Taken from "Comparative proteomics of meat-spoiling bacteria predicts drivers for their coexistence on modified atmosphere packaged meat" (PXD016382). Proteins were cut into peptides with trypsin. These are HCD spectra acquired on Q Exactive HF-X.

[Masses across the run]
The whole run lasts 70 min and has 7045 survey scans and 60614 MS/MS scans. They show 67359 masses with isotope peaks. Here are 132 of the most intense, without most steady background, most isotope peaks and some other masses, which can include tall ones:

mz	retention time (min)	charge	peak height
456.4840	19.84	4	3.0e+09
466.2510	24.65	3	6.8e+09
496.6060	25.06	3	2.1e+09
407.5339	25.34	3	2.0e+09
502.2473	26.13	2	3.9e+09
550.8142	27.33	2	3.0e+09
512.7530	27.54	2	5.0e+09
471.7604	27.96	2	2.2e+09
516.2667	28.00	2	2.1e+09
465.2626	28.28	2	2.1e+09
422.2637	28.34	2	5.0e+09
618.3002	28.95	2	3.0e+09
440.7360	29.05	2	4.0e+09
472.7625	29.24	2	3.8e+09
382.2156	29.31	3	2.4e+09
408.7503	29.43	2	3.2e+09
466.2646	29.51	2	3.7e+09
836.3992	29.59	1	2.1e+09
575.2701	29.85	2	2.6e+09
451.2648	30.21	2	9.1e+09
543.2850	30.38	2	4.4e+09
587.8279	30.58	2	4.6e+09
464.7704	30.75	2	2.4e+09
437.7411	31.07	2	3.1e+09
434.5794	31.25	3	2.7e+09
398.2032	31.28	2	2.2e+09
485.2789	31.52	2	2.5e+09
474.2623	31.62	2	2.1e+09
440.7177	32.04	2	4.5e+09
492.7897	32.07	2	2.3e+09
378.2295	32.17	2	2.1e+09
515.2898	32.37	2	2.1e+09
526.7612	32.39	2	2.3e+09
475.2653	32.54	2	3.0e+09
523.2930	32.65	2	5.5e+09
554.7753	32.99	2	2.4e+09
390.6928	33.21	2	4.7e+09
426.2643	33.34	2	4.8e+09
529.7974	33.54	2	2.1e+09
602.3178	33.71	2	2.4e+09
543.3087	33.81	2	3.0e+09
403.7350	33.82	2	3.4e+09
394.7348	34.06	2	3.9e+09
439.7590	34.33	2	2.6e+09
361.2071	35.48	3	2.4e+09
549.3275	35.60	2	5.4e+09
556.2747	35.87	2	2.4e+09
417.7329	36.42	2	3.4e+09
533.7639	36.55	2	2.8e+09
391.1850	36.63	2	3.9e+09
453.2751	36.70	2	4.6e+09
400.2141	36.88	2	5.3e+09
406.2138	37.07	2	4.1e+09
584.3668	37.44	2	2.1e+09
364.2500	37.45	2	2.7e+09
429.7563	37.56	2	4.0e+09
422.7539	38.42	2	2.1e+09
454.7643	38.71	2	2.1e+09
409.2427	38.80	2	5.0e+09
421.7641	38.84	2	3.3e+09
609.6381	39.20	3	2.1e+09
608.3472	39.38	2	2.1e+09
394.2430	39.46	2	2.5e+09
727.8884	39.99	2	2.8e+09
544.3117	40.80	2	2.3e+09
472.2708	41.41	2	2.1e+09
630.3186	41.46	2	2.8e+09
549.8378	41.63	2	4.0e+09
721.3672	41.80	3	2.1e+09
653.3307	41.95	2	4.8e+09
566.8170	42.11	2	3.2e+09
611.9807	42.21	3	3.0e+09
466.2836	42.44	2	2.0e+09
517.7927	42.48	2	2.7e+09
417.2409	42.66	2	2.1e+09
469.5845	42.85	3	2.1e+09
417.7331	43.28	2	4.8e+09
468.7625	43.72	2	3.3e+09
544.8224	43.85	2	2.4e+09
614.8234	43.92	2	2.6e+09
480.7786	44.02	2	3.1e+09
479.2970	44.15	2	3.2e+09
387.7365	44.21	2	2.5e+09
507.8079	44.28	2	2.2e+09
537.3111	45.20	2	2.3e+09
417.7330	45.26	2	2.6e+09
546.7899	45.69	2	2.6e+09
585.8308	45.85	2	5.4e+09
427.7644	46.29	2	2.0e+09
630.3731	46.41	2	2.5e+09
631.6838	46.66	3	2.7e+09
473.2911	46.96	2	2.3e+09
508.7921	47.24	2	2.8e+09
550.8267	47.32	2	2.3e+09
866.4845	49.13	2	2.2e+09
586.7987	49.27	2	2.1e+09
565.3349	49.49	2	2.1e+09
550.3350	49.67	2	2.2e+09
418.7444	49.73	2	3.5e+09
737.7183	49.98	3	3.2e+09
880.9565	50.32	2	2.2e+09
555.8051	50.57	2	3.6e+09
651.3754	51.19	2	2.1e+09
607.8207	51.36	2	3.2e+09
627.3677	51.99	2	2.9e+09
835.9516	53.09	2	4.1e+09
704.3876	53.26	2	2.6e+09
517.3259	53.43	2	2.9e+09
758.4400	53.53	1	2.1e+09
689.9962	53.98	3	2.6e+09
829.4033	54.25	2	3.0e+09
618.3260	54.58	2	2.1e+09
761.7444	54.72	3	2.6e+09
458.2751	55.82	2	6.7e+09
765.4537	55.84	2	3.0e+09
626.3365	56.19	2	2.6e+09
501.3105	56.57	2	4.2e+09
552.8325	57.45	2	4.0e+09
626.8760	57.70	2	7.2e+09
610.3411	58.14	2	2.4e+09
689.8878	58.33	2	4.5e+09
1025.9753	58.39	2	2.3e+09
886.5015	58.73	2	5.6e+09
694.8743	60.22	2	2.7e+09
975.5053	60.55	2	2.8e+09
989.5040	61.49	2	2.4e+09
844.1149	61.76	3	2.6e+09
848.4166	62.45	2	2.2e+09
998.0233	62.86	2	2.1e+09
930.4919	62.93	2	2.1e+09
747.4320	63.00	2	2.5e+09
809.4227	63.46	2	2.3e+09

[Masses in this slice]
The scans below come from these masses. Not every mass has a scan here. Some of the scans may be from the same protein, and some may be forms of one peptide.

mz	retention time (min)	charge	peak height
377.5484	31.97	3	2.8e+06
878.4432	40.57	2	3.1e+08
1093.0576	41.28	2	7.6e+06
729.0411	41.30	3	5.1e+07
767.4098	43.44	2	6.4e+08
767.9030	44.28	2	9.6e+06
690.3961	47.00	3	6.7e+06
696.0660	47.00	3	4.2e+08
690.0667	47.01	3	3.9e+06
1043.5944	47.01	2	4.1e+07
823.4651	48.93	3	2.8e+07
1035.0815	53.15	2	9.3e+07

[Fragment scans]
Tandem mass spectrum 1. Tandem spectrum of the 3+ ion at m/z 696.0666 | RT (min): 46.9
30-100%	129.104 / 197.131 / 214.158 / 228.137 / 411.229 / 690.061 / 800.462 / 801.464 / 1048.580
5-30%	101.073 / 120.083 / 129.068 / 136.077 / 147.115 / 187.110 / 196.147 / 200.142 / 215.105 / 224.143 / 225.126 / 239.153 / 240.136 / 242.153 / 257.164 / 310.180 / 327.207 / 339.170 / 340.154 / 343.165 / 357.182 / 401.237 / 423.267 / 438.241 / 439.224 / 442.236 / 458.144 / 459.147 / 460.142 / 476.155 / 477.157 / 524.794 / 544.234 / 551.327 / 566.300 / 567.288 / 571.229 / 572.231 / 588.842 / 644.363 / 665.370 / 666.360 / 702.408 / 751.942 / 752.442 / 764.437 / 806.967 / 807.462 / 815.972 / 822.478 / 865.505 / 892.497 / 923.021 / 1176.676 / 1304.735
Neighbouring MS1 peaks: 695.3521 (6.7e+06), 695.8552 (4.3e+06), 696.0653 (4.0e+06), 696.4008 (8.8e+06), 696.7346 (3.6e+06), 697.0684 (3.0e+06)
Plausible peptides:
- QIDVQVVQKPETAVQLYK [99%]
Source protein: Oligopeptide ABC transporter, periplasmic oligopeptide-binding protein OppA (TC 3.A.1.5.1) (C122C_1639, A0A9Q3SX55)
Peak annotations: 1048.580 = y9 | 214.158 = a2 | 129.104 = y1-H2O | 690.061 = p-H2O(3+) | 228.137 = internal-VQ | 923.021 = y16(2+) | 752.442 = y13(2+)+i | 310.180 = y2 | 340.154 = b3-NH3 | 751.942 = y13(2+) | 665.370 = b6-H2O | 807.462 = y14-NH3(2+) | 101.073 = a1 | 439.224 = b4-NH3 | 815.972 = y14(2+) | 702.408 = y12(2+) | 136.077 = imm(Y) | 588.842 = y10(2+) | 187.110 = internal-DV-CO | 147.115 = y1 | 343.165 = internal-DVQ | 764.437 = b7-H2O | 566.300 = b5-H2O | 666.360 = b6-NH3 | 442.236 = internal-DVQV | 242.153 = b2 | 257.164 = internal-QK | 327.207 = internal-VQV | 524.794 = y9(2+) | 1176.676 = y10 | 892.497 = b8-H2O | 225.126 = b2-NH3 | 567.288 = b5-NH3 | 339.170 = b3-H2O | 357.182 = b3 | 822.478 = y7 | 423.267 = y3 | 438.241 = b4-H2O | 224.143 = b2-H2O | 644.363 = y11-NH3(2+) | 551.327 = y4 | 865.505 = y15(2+) | 806.967 = y14-H2O(2+) | 1304.735 = y11 | 200.142 = internal-VQ-CO | 215.105 = internal-DV

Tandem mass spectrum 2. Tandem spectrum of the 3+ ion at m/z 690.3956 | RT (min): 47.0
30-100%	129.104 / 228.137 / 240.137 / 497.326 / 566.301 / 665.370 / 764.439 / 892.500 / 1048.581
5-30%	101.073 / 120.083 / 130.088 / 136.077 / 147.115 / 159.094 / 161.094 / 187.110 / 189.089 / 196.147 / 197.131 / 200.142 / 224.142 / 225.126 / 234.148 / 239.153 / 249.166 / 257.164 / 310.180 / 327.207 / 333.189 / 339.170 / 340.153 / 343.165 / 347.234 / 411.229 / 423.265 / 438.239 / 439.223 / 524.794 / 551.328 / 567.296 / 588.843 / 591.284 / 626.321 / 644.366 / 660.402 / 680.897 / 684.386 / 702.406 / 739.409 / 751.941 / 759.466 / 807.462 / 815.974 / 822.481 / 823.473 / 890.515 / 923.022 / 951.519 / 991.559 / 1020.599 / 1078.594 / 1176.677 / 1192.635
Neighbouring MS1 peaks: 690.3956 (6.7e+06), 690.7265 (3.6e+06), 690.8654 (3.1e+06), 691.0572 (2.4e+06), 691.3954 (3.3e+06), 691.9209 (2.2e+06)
Relative to scan 1, the neutral mass is about 17.01 Da lighter. The peaks in common include that scan's y9, y9(2+), y10, y10(2+), y12(2+), y13(2+), y14(2+) and y16(2+).
Plausible peptides:
- [Gln->pyro-Glu]-QIDVQVVQKPETAVQLYK [90%]
Source protein: Oligopeptide ABC transporter, periplasmic oligopeptide-binding protein OppA (TC 3.A.1.5.1) (C122C_1639, A0A9Q3SX55)
Peak annotations: 1048.581 = y9 | 129.104 = y1-H2O | 147.115 = y1 | 310.180 = y2 | 411.229 = a4 | 524.794 = y9(2+) | 136.077 = imm(Y) | 588.843 = y10(2+) | 439.223 = b4 | 101.073 = imm(Q) | 807.462 = y14-NH3(2+) | 340.153 = b3 | 702.406 = y12(2+) | 822.481 = y7 | 751.941 = y13(2+) | 815.974 = y14(2+) | 1176.677 = y10 | 130.088 = y1-NH3 | 923.022 = y16(2+) | 327.207 = internal-VQV | 684.386 = p-H2O(3+) | 551.328 = y4 | 197.131 = a2 | 951.519 = y8 | 423.265 = y3 | 343.165 = internal-DVQ | 225.126 = b2 | 626.321 = internal-PETAVQ

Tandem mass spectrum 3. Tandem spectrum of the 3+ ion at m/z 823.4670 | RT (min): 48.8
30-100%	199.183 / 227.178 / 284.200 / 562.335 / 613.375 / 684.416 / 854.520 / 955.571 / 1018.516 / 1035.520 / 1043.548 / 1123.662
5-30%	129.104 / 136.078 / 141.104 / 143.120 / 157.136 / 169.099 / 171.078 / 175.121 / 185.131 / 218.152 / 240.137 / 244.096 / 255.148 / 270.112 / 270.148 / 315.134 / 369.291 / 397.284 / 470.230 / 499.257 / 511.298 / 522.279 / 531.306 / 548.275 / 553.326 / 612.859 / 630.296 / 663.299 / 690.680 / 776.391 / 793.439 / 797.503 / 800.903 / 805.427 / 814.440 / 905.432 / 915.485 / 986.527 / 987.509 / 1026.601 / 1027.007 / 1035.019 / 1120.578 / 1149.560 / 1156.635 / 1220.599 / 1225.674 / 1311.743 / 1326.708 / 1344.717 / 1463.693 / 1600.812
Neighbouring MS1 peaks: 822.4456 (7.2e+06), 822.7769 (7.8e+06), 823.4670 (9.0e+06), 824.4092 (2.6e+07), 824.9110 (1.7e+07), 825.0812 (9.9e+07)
Plausible peptides:
- KELTDQVTAGISTPATGLAPQGLAK via the M+1 peak [99%]
Source protein: Oligopeptide ABC transporter, periplasmic oligopeptide-binding protein OppA (TC 3.A.1.5.1) (C122C_1639, A0A9Q3SX55)
Peak annotations: 1123.662 = y12 | 613.375 = y6 | 562.335 = y12(2+) | 854.520 = y9 | 1043.548 = b10 | 955.571 = y10 | 684.416 = y7 | 1156.635 = b11 | 553.326 = y12-H2O(2+) | 814.440 = b7 | 522.279 = b10(2+) | 1344.717 = b13 | 986.527 = b9 | 270.148 = internal-TPA | 1026.601 = y11 | 129.104 = y1-H2O | 218.152 = y2 | 915.485 = b8 | 797.503 = y8 | 1326.708 = b13-H2O | 240.137 = b2-H2O | 1311.743 = y14 | 612.859 = y13(2+)

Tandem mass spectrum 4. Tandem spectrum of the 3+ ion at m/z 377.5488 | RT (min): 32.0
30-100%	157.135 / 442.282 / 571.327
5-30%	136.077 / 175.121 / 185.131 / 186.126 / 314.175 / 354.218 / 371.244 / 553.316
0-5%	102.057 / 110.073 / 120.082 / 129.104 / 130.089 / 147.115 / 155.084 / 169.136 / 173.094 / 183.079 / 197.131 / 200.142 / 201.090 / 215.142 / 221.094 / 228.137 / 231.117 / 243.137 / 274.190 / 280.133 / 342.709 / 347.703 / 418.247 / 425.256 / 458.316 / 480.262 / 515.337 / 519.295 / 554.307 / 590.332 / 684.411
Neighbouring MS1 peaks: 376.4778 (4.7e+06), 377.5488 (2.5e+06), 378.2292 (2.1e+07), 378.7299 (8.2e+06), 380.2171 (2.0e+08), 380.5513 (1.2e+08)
Plausible peptides:
- EALNLATN[Deamidated]RK [80%]
- EALNLATNR[Deamidated]K [5%]
Positional isomers that this scan does not fully resolve.
Source protein: Oligopeptide ABC transporter, periplasmic oligopeptide-binding protein OppA (TC 3.A.1.5.1) (C122C_1639, A0A9Q3SX55)
Peak annotations (best match): 314.175 = b3 | 129.104 = y1-H2O | 102.057 = a1 | 519.295 = y4 | 147.115 = y1 | 590.332 = y5 | 183.079 = b2-H2O | 201.090 = b2 | 173.094 = a2 | 418.247 = y3 | 130.089 = y1-NH3

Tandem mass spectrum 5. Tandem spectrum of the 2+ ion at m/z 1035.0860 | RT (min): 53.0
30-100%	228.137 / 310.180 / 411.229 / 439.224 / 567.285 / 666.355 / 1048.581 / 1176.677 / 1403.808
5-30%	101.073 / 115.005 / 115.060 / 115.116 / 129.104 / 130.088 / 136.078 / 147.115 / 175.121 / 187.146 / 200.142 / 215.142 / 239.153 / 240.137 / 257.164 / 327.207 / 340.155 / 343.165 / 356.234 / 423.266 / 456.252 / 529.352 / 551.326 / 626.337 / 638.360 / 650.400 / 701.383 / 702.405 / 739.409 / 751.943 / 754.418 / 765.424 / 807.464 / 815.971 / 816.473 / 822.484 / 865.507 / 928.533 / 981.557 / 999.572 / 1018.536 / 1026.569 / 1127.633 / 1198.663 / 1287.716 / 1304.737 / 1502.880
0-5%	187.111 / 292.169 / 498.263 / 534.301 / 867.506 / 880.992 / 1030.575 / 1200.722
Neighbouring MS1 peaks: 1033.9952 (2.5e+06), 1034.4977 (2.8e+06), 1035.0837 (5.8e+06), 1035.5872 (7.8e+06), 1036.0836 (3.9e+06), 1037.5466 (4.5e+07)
The same neutral mass as scan 2, at another charge, but 6 min later. Shared peaks include scan 2's y3, y4, y7, y9, y10, y12(2+), y13(2+) and y14(2+).
Plausible peptides:
- [Gln->pyro-Glu]-QIDVQVVQKPETAVQLYK [99%]
Source protein: Oligopeptide ABC transporter, periplasmic oligopeptide-binding protein OppA (TC 3.A.1.5.1) (C122C_1639, A0A9Q3SX55)
Peak annotations: 666.355 = b6 | 1048.581 = y9 | 439.224 = b4 | 567.285 = b5 | 411.229 = a4 | 310.180 = y2 | 228.137 = internal-VQ | 1403.808 = y12 | 1176.677 = y10 | 1304.737 = y11 | 765.424 = b7 | 423.266 = y3 | 551.326 = y4 | 147.115 = y1 | 129.104 = y1-H2O | 1287.716 = y11-NH3 | 327.207 = internal-VQV | 865.507 = y15(2+) | 340.155 = b3 | 1502.880 = y13 | 1026.569 = p-NH3(2+) | 816.473 = y14(2+)+i | 751.943 = y13(2+) | 343.165 = internal-DVQ | 456.252 = internal-IDVQ | 101.073 = imm(Q) | 701.383 = b13-H2O(2+) | 815.971 = y14(2+) | 257.164 = internal-QK | 702.405 = y12(2+) | 638.360 = a6 | 200.142 = internal-VQ-CO | 822.484 = y7 | 650.400 = y5 | 136.078 = imm(Y) | 807.464 = y14-NH3(2+) | 356.234 = internal-VQK | 130.088 = y1-NH3 | 534.301 = y4-NH3 | 292.169 = y2-H2O | 1030.575 = y9-H2O | 498.263 = internal-PETAV

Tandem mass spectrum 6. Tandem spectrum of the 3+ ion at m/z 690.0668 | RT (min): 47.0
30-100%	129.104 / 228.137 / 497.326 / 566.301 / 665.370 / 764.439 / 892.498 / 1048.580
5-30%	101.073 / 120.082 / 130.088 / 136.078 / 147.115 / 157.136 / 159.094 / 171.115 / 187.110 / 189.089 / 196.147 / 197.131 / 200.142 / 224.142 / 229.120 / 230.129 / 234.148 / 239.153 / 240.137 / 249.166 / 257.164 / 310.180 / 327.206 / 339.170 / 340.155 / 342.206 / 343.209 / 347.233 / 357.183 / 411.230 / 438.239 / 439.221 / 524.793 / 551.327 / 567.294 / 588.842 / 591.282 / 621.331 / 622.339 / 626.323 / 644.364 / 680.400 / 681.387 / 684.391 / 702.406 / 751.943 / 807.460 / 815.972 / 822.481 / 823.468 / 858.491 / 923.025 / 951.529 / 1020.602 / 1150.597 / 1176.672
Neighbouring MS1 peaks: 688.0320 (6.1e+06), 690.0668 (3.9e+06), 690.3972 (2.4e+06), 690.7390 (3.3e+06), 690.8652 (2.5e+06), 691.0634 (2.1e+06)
Plausible peptides: no peptide assigned

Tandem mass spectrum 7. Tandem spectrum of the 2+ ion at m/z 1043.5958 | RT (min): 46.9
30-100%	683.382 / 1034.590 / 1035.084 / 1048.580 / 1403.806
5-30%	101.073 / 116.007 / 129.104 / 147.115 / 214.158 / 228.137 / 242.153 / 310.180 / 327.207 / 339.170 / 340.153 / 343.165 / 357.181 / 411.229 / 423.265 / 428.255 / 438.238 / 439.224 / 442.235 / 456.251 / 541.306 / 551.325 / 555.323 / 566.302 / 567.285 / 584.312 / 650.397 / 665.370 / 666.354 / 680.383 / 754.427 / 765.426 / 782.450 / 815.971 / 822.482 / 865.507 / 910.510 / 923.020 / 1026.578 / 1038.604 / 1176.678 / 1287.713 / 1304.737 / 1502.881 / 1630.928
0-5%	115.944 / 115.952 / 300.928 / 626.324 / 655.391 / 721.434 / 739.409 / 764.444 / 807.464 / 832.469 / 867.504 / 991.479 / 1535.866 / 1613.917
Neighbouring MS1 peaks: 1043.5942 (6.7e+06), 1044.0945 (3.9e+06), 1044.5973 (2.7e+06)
The same neutral mass as scan 1, at another charge and at about the same time. Shared peaks include that scan's y4, y7, y9, y10, y11, y14(2+), y15(2+) and y16(2+).
Plausible peptides:
- QIDVQVVQKPETAVQLYK [99%]
Source protein: Oligopeptide ABC transporter, periplasmic oligopeptide-binding protein OppA (TC 3.A.1.5.1) (C122C_1639, A0A9Q3SX55)
Peak annotations: 1035.084 = p-NH3(2+) | 1048.580 = y9 | 1034.590 = p-H2O(2+) | 1403.806 = y12 | 683.382 = b6 | 1176.678 = y10 | 310.180 = y2 | 1304.737 = y11 | 456.251 = b4 | 666.354 = b6-NH3 | 584.312 = b5 | 357.181 = b3 | 1502.881 = y13 | 865.507 = y15(2+) | 439.224 = b4-NH3 | 782.450 = b7 | 551.325 = y4 | 423.265 = y3 | 567.285 = b5-NH3 | 214.158 = a2 | 228.137 = internal-VQ | 923.020 = y16(2+) | 242.153 = b2 | 1287.713 = y11-NH3 | 442.235 = internal-DVQV | 343.165 = internal-DVQ | 665.370 = b6-H2O | 765.426 = b7-NH3 | 910.510 = b8 | 566.302 = b5-H2O | 1630.928 = y14 | 438.238 = b4-H2O | 327.207 = internal-VQV | 340.153 = b3-NH3 | 147.115 = y1 | 339.170 = b3-H2O | 129.104 = y1-H2O | 650.397 = y5 | 815.971 = y14(2+) | 101.073 = a1 | 822.482 = y7 | 428.255 = a4 | 1038.604 = b9 | 764.444 = b7-H2O | 721.434 = y6 | 807.464 = y14-NH3(2+) | 1535.866 = b14 | 832.469 = b15(2+) | 1613.917 = y14-NH3 | 626.324 = internal-PETAVQ

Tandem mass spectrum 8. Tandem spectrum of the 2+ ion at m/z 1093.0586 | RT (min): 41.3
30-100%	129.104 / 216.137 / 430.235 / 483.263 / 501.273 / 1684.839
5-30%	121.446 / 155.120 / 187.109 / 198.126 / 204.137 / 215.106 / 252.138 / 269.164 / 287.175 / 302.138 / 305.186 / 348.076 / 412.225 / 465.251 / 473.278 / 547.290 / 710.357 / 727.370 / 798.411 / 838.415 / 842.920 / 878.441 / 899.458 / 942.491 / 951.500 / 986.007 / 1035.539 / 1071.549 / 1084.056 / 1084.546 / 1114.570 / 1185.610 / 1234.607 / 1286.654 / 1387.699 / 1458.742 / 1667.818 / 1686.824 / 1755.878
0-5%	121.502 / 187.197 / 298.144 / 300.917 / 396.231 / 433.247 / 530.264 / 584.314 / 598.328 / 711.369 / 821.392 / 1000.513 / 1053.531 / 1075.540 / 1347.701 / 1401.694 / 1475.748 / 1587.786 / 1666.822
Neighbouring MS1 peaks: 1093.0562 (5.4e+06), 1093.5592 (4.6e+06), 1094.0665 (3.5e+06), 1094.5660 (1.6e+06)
Plausible peptides:
- DVSKAPEATTAYLQYNQTGK [99%]
Source protein: Oligopeptide ABC transporter, periplasmic oligopeptide-binding protein OppA (TC 3.A.1.5.1) (C122C_1639, A0A9Q3SX55)
Peak annotations: 501.273 = b5 | 1684.839 = y15 | 216.137 = internal-SK | 483.263 = b5-H2O | 129.104 = y1-H2O | 430.235 = b4 | 986.007 = y18(2+) | 710.357 = y6 | 1084.546 = p-NH3(2+) | 1755.878 = y16 | 1114.570 = y9 | 951.500 = y8 | 215.106 = b2 | 547.290 = y5 | 838.415 = y7 | 305.186 = y3 | 1286.654 = y11 | 1387.699 = y12 | 1084.056 = p-H2O(2+) | 473.278 = a5 | 1458.742 = y13 | 302.138 = b3 | 942.491 = y17(2+) | 187.109 = a2 | 1185.610 = y10 | 204.137 = y2 | 842.920 = y15(2+) | 1667.818 = y15-NH3 | 798.411 = b8 | 287.175 = y3-H2O | 198.126 = internal-SK-H2O | 1071.549 = b11 | 727.370 = b7 | 878.441 = y16(2+) | 1035.539 = y19(2+) | 412.225 = b4-H2O | 1234.607 = b12 | 899.458 = b9 | 1347.701 = b13 | 433.247 = y4 | 1666.822 = y15-H2O | 821.392 = y7-NH3 | 598.328 = b6 | 1475.748 = b14 | 1587.786 = y14 | 530.264 = y5-NH3 | 1000.513 = b10 | 298.144 = internal-APE | 1053.531 = b11-H2O

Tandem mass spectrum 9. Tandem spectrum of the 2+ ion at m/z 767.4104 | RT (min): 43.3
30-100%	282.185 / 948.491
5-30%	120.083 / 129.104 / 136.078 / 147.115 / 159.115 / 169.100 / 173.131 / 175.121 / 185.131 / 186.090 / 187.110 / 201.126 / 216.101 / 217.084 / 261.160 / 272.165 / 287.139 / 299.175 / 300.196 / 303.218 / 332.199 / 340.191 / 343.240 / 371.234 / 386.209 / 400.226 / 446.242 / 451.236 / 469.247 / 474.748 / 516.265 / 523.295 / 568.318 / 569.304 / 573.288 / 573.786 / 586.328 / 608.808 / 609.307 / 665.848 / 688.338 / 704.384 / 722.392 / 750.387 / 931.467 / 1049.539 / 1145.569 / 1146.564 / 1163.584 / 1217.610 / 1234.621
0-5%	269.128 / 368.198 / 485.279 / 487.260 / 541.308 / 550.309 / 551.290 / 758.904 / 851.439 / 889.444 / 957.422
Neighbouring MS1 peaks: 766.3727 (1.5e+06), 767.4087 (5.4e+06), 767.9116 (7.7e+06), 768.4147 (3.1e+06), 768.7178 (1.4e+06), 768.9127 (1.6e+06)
Plausible peptides:
- VSIANTPELYNANK [99%]
Source protein: Oligopeptide ABC transporter, periplasmic oligopeptide-binding protein OppA (TC 3.A.1.5.1) (C122C_1639, A0A9Q3SX55)
Peak annotations: 948.491 = y8 | 282.185 = b3-H2O | 1163.584 = y10 | 187.110 = b2 | 609.307 = y5 | 1234.621 = y11 | 300.196 = b3 | 446.242 = y4 | 1049.539 = y9 | 272.165 = internal-SIA | 722.392 = y6 | 261.160 = y2 | 1146.564 = y10-NH3 | 136.078 = imm(Y) | 371.234 = b4 | 201.126 = internal-SI | 216.101 = internal-NT | 186.090 = internal-AN | 173.131 = internal-SI-CO | 129.104 = y1-H2O | 287.139 = internal-ANT | 931.467 = y8-NH3 | 332.199 = y3 | 299.175 = internal-IAN | 159.115 = a2 | 586.328 = b6 | 516.265 = y9-H2O(2+) | 147.115 = y1 | 474.748 = y8(2+) | 573.786 = y10-NH3(2+) | 185.131 = internal-IA | 569.304 = b6-NH3 | 1145.569 = y10-H2O | 665.848 = y12-NH3(2+) | 568.318 = b6-H2O | 573.288 = y10-H2O(2+) | 343.240 = a4 | 688.338 = internal-PELYNA | 340.191 = internal-PEL | 400.226 = internal-IANT | 386.209 = internal-SIAN | 608.808 = y11-H2O(2+) | 169.100 = b2-H2O | 851.439 = y7 | 269.128 = internal-ANT-H2O | 485.279 = b5

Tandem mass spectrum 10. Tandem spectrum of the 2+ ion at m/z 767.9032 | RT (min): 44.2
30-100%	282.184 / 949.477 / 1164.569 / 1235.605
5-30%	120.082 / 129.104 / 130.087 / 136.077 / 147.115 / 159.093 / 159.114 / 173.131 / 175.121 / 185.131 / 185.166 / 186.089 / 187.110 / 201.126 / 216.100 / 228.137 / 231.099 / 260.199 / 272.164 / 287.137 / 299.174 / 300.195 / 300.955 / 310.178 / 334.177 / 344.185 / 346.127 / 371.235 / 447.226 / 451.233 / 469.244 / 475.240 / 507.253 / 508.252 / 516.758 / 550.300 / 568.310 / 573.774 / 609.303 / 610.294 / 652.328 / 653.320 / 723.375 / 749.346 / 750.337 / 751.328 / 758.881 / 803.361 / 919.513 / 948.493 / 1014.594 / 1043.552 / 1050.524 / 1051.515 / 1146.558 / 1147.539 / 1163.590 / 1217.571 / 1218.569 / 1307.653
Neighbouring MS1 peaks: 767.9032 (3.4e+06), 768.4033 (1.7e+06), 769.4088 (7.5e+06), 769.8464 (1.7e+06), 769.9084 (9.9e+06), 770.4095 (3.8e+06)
Against scan 9, the neutral mass is about 0.99 Da heavier. The peaks in common include scan 9's b2, b3, b4 and y1. Moved by the same mass, divided by the ion's charge: scan 9's y4 to 447.226, y5 to 610.294, y6 to 723.375, y8 to 949.477, y8(2+) to 475.240.
Plausible peptides:
- VSIANTPELYNAN[Deamidated]K [70%]
- VSIANTPELYN[Deamidated]ANK [25%]
Positional isomers that this scan does not fully resolve.
Source protein: Oligopeptide ABC transporter, periplasmic oligopeptide-binding protein OppA (TC 3.A.1.5.1) (C122C_1639, A0A9Q3SX55)
Peak annotations (best match): 949.477 = y8 | 282.184 = b3-H2O | 1164.569 = y10 | 1235.605 = y11 | 1050.524 = y9 | 187.110 = b2 | 300.195 = b3 | 447.226 = y4 | 129.104 = y1-H2O | 610.294 = y5 | 147.115 = y1 | 272.164 = internal-SIA | 216.100 = internal-NT | 371.235 = b4 | 136.077 = imm(Y) | 723.375 = y6 | 609.303 = y11-H2O(2+) | 201.126 = internal-SI | 1147.539 = y10-NH3 | 1146.558 = y10-H2O | 185.131 = internal-IA | 173.131 = internal-SI-CO | 287.137 = internal-ANT | 299.174 = internal-IAN | 1218.569 = y11-NH3 | 475.240 = y8(2+) | 516.758 = y9-H2O(2+) | 186.089 = internal-AN | 130.087 = y1-NH3 | 159.114 = a2

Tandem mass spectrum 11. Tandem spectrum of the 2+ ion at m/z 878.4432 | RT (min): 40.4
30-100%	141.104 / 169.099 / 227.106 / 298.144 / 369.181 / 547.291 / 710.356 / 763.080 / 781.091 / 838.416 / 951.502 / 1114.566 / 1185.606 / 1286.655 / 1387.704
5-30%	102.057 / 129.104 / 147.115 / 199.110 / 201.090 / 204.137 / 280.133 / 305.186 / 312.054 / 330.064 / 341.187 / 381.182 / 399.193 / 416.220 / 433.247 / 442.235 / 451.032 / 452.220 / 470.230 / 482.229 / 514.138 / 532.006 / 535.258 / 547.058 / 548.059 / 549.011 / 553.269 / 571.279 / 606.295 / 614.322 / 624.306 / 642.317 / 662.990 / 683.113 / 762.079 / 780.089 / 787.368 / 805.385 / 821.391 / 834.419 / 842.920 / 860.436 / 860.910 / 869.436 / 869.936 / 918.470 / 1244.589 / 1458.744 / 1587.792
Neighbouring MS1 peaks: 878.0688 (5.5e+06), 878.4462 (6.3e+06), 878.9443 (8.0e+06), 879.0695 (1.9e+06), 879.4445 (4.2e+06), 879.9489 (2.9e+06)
Relative to scan 8, this peptide measures about 429.23 Da lighter. The peaks in common include scan 8's y8, y9, y10, y11, y12, y13, y14 and y15(2+). Moved by the same mass: that scan's b6 to 169.099 (b2 here), b7 to 298.144 (b3 here), b8 to 369.181 (b4 here), b9 to 470.230 (b5 here), b10 to 571.279 (b6 here).
Plausible peptides:
- APEATTAYLQYNQTGK [99%]
Source protein: Oligopeptide ABC transporter, periplasmic oligopeptide-binding protein OppA (TC 3.A.1.5.1) (C122C_1639, A0A9Q3SX55)
Peak annotations: 298.144 = b3 | 1114.566 = y9 | 169.099 = b2 | 951.502 = y8 | 141.104 = a2 | 1286.655 = y11 | 710.356 = y6 | 1185.606 = y10 | 838.416 = y7 | 227.106 = internal-PE | 369.181 = b4 | 547.291 = y5 | 1387.704 = y12 | 305.186 = y3 | 553.269 = b6-H2O | 204.137 = y2 | 470.230 = b5 | 452.220 = b5-H2O | 399.193 = internal-PEAT | 1458.744 = y13 | 624.306 = b7-H2O | 201.090 = internal-EA | 642.317 = b7 | 571.279 = b6 | 821.391 = y7-NH3 | 869.936 = p-NH3(2+) | 433.247 = y4 | 842.920 = y15(2+) | 341.187 = a4 | 280.133 = b3-H2O | 442.235 = a5 | 805.385 = b8 | 1587.792 = y14 | 869.436 = p-H2O(2+) | 129.104 = y1-H2O | 199.110 = internal-PE-CO | 416.220 = y4-NH3 | 147.115 = y1 | 102.057 = imm(E) | 787.368 = b8-H2O | 918.470 = b9 | 614.322 = a7

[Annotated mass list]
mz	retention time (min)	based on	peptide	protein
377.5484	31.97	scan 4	EALNLATN[Deamidated]RK (site uncertain)	Oligopeptide ABC transporter, periplasmic oligopeptide-binding protein OppA (TC 3.A.1.5.1) (A0A9Q3SX55)
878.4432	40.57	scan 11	APEATTAYLQYNQTGK	Oligopeptide ABC transporter, periplasmic oligopeptide-binding protein OppA (TC 3.A.1.5.1) (A0A9Q3SX55)
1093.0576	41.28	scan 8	DVSKAPEATTAYLQYNQTGK	Oligopeptide ABC transporter, periplasmic oligopeptide-binding protein OppA (TC 3.A.1.5.1) (A0A9Q3SX55)
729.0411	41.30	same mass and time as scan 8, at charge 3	DVSKAPEATTAYLQYNQTGK	Oligopeptide ABC transporter, periplasmic oligopeptide-binding protein OppA (TC 3.A.1.5.1) (A0A9Q3SX55)
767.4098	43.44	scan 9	VSIANTPELYNANK	Oligopeptide ABC transporter, periplasmic oligopeptide-binding protein OppA (TC 3.A.1.5.1) (A0A9Q3SX55)
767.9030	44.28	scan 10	VSIANTPELYNAN[Deamidated]K (site uncertain)	Oligopeptide ABC transporter, periplasmic oligopeptide-binding protein OppA (TC 3.A.1.5.1) (A0A9Q3SX55)
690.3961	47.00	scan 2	[Gln->pyro-Glu]-QIDVQVVQKPETAVQLYK	Oligopeptide ABC transporter, periplasmic oligopeptide-binding protein OppA (TC 3.A.1.5.1) (A0A9Q3SX55)
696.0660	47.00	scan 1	QIDVQVVQKPETAVQLYK	Oligopeptide ABC transporter, periplasmic oligopeptide-binding protein OppA (TC 3.A.1.5.1) (A0A9Q3SX55)
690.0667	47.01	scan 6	no label	-
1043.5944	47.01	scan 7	QIDVQVVQKPETAVQLYK	Oligopeptide ABC transporter, periplasmic oligopeptide-binding protein OppA (TC 3.A.1.5.1) (A0A9Q3SX55)
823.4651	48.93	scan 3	KELTDQVTAGISTPATGLAPQGLAK via the M+1 peak	Oligopeptide ABC transporter, periplasmic oligopeptide-binding protein OppA (TC 3.A.1.5.1) (A0A9Q3SX55)
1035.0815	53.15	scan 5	[Gln->pyro-Glu]-QIDVQVVQKPETAVQLYK	Oligopeptide ABC transporter, periplasmic oligopeptide-binding protein OppA (TC 3.A.1.5.1) (A0A9Q3SX55)

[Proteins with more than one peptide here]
- Scans 1, 2, 3, 4, 5, 7, 8, 9, 10 and 11: 6 peptides of Oligopeptide ABC transporter, periplasmic oligopeptide-binding protein OppA (TC 3.A.1.5.1) (C122C_1639, A0A9Q3SX55). These scans cover residues 243-260, 267-280, 284-303 and 314-347 of its 545 residues.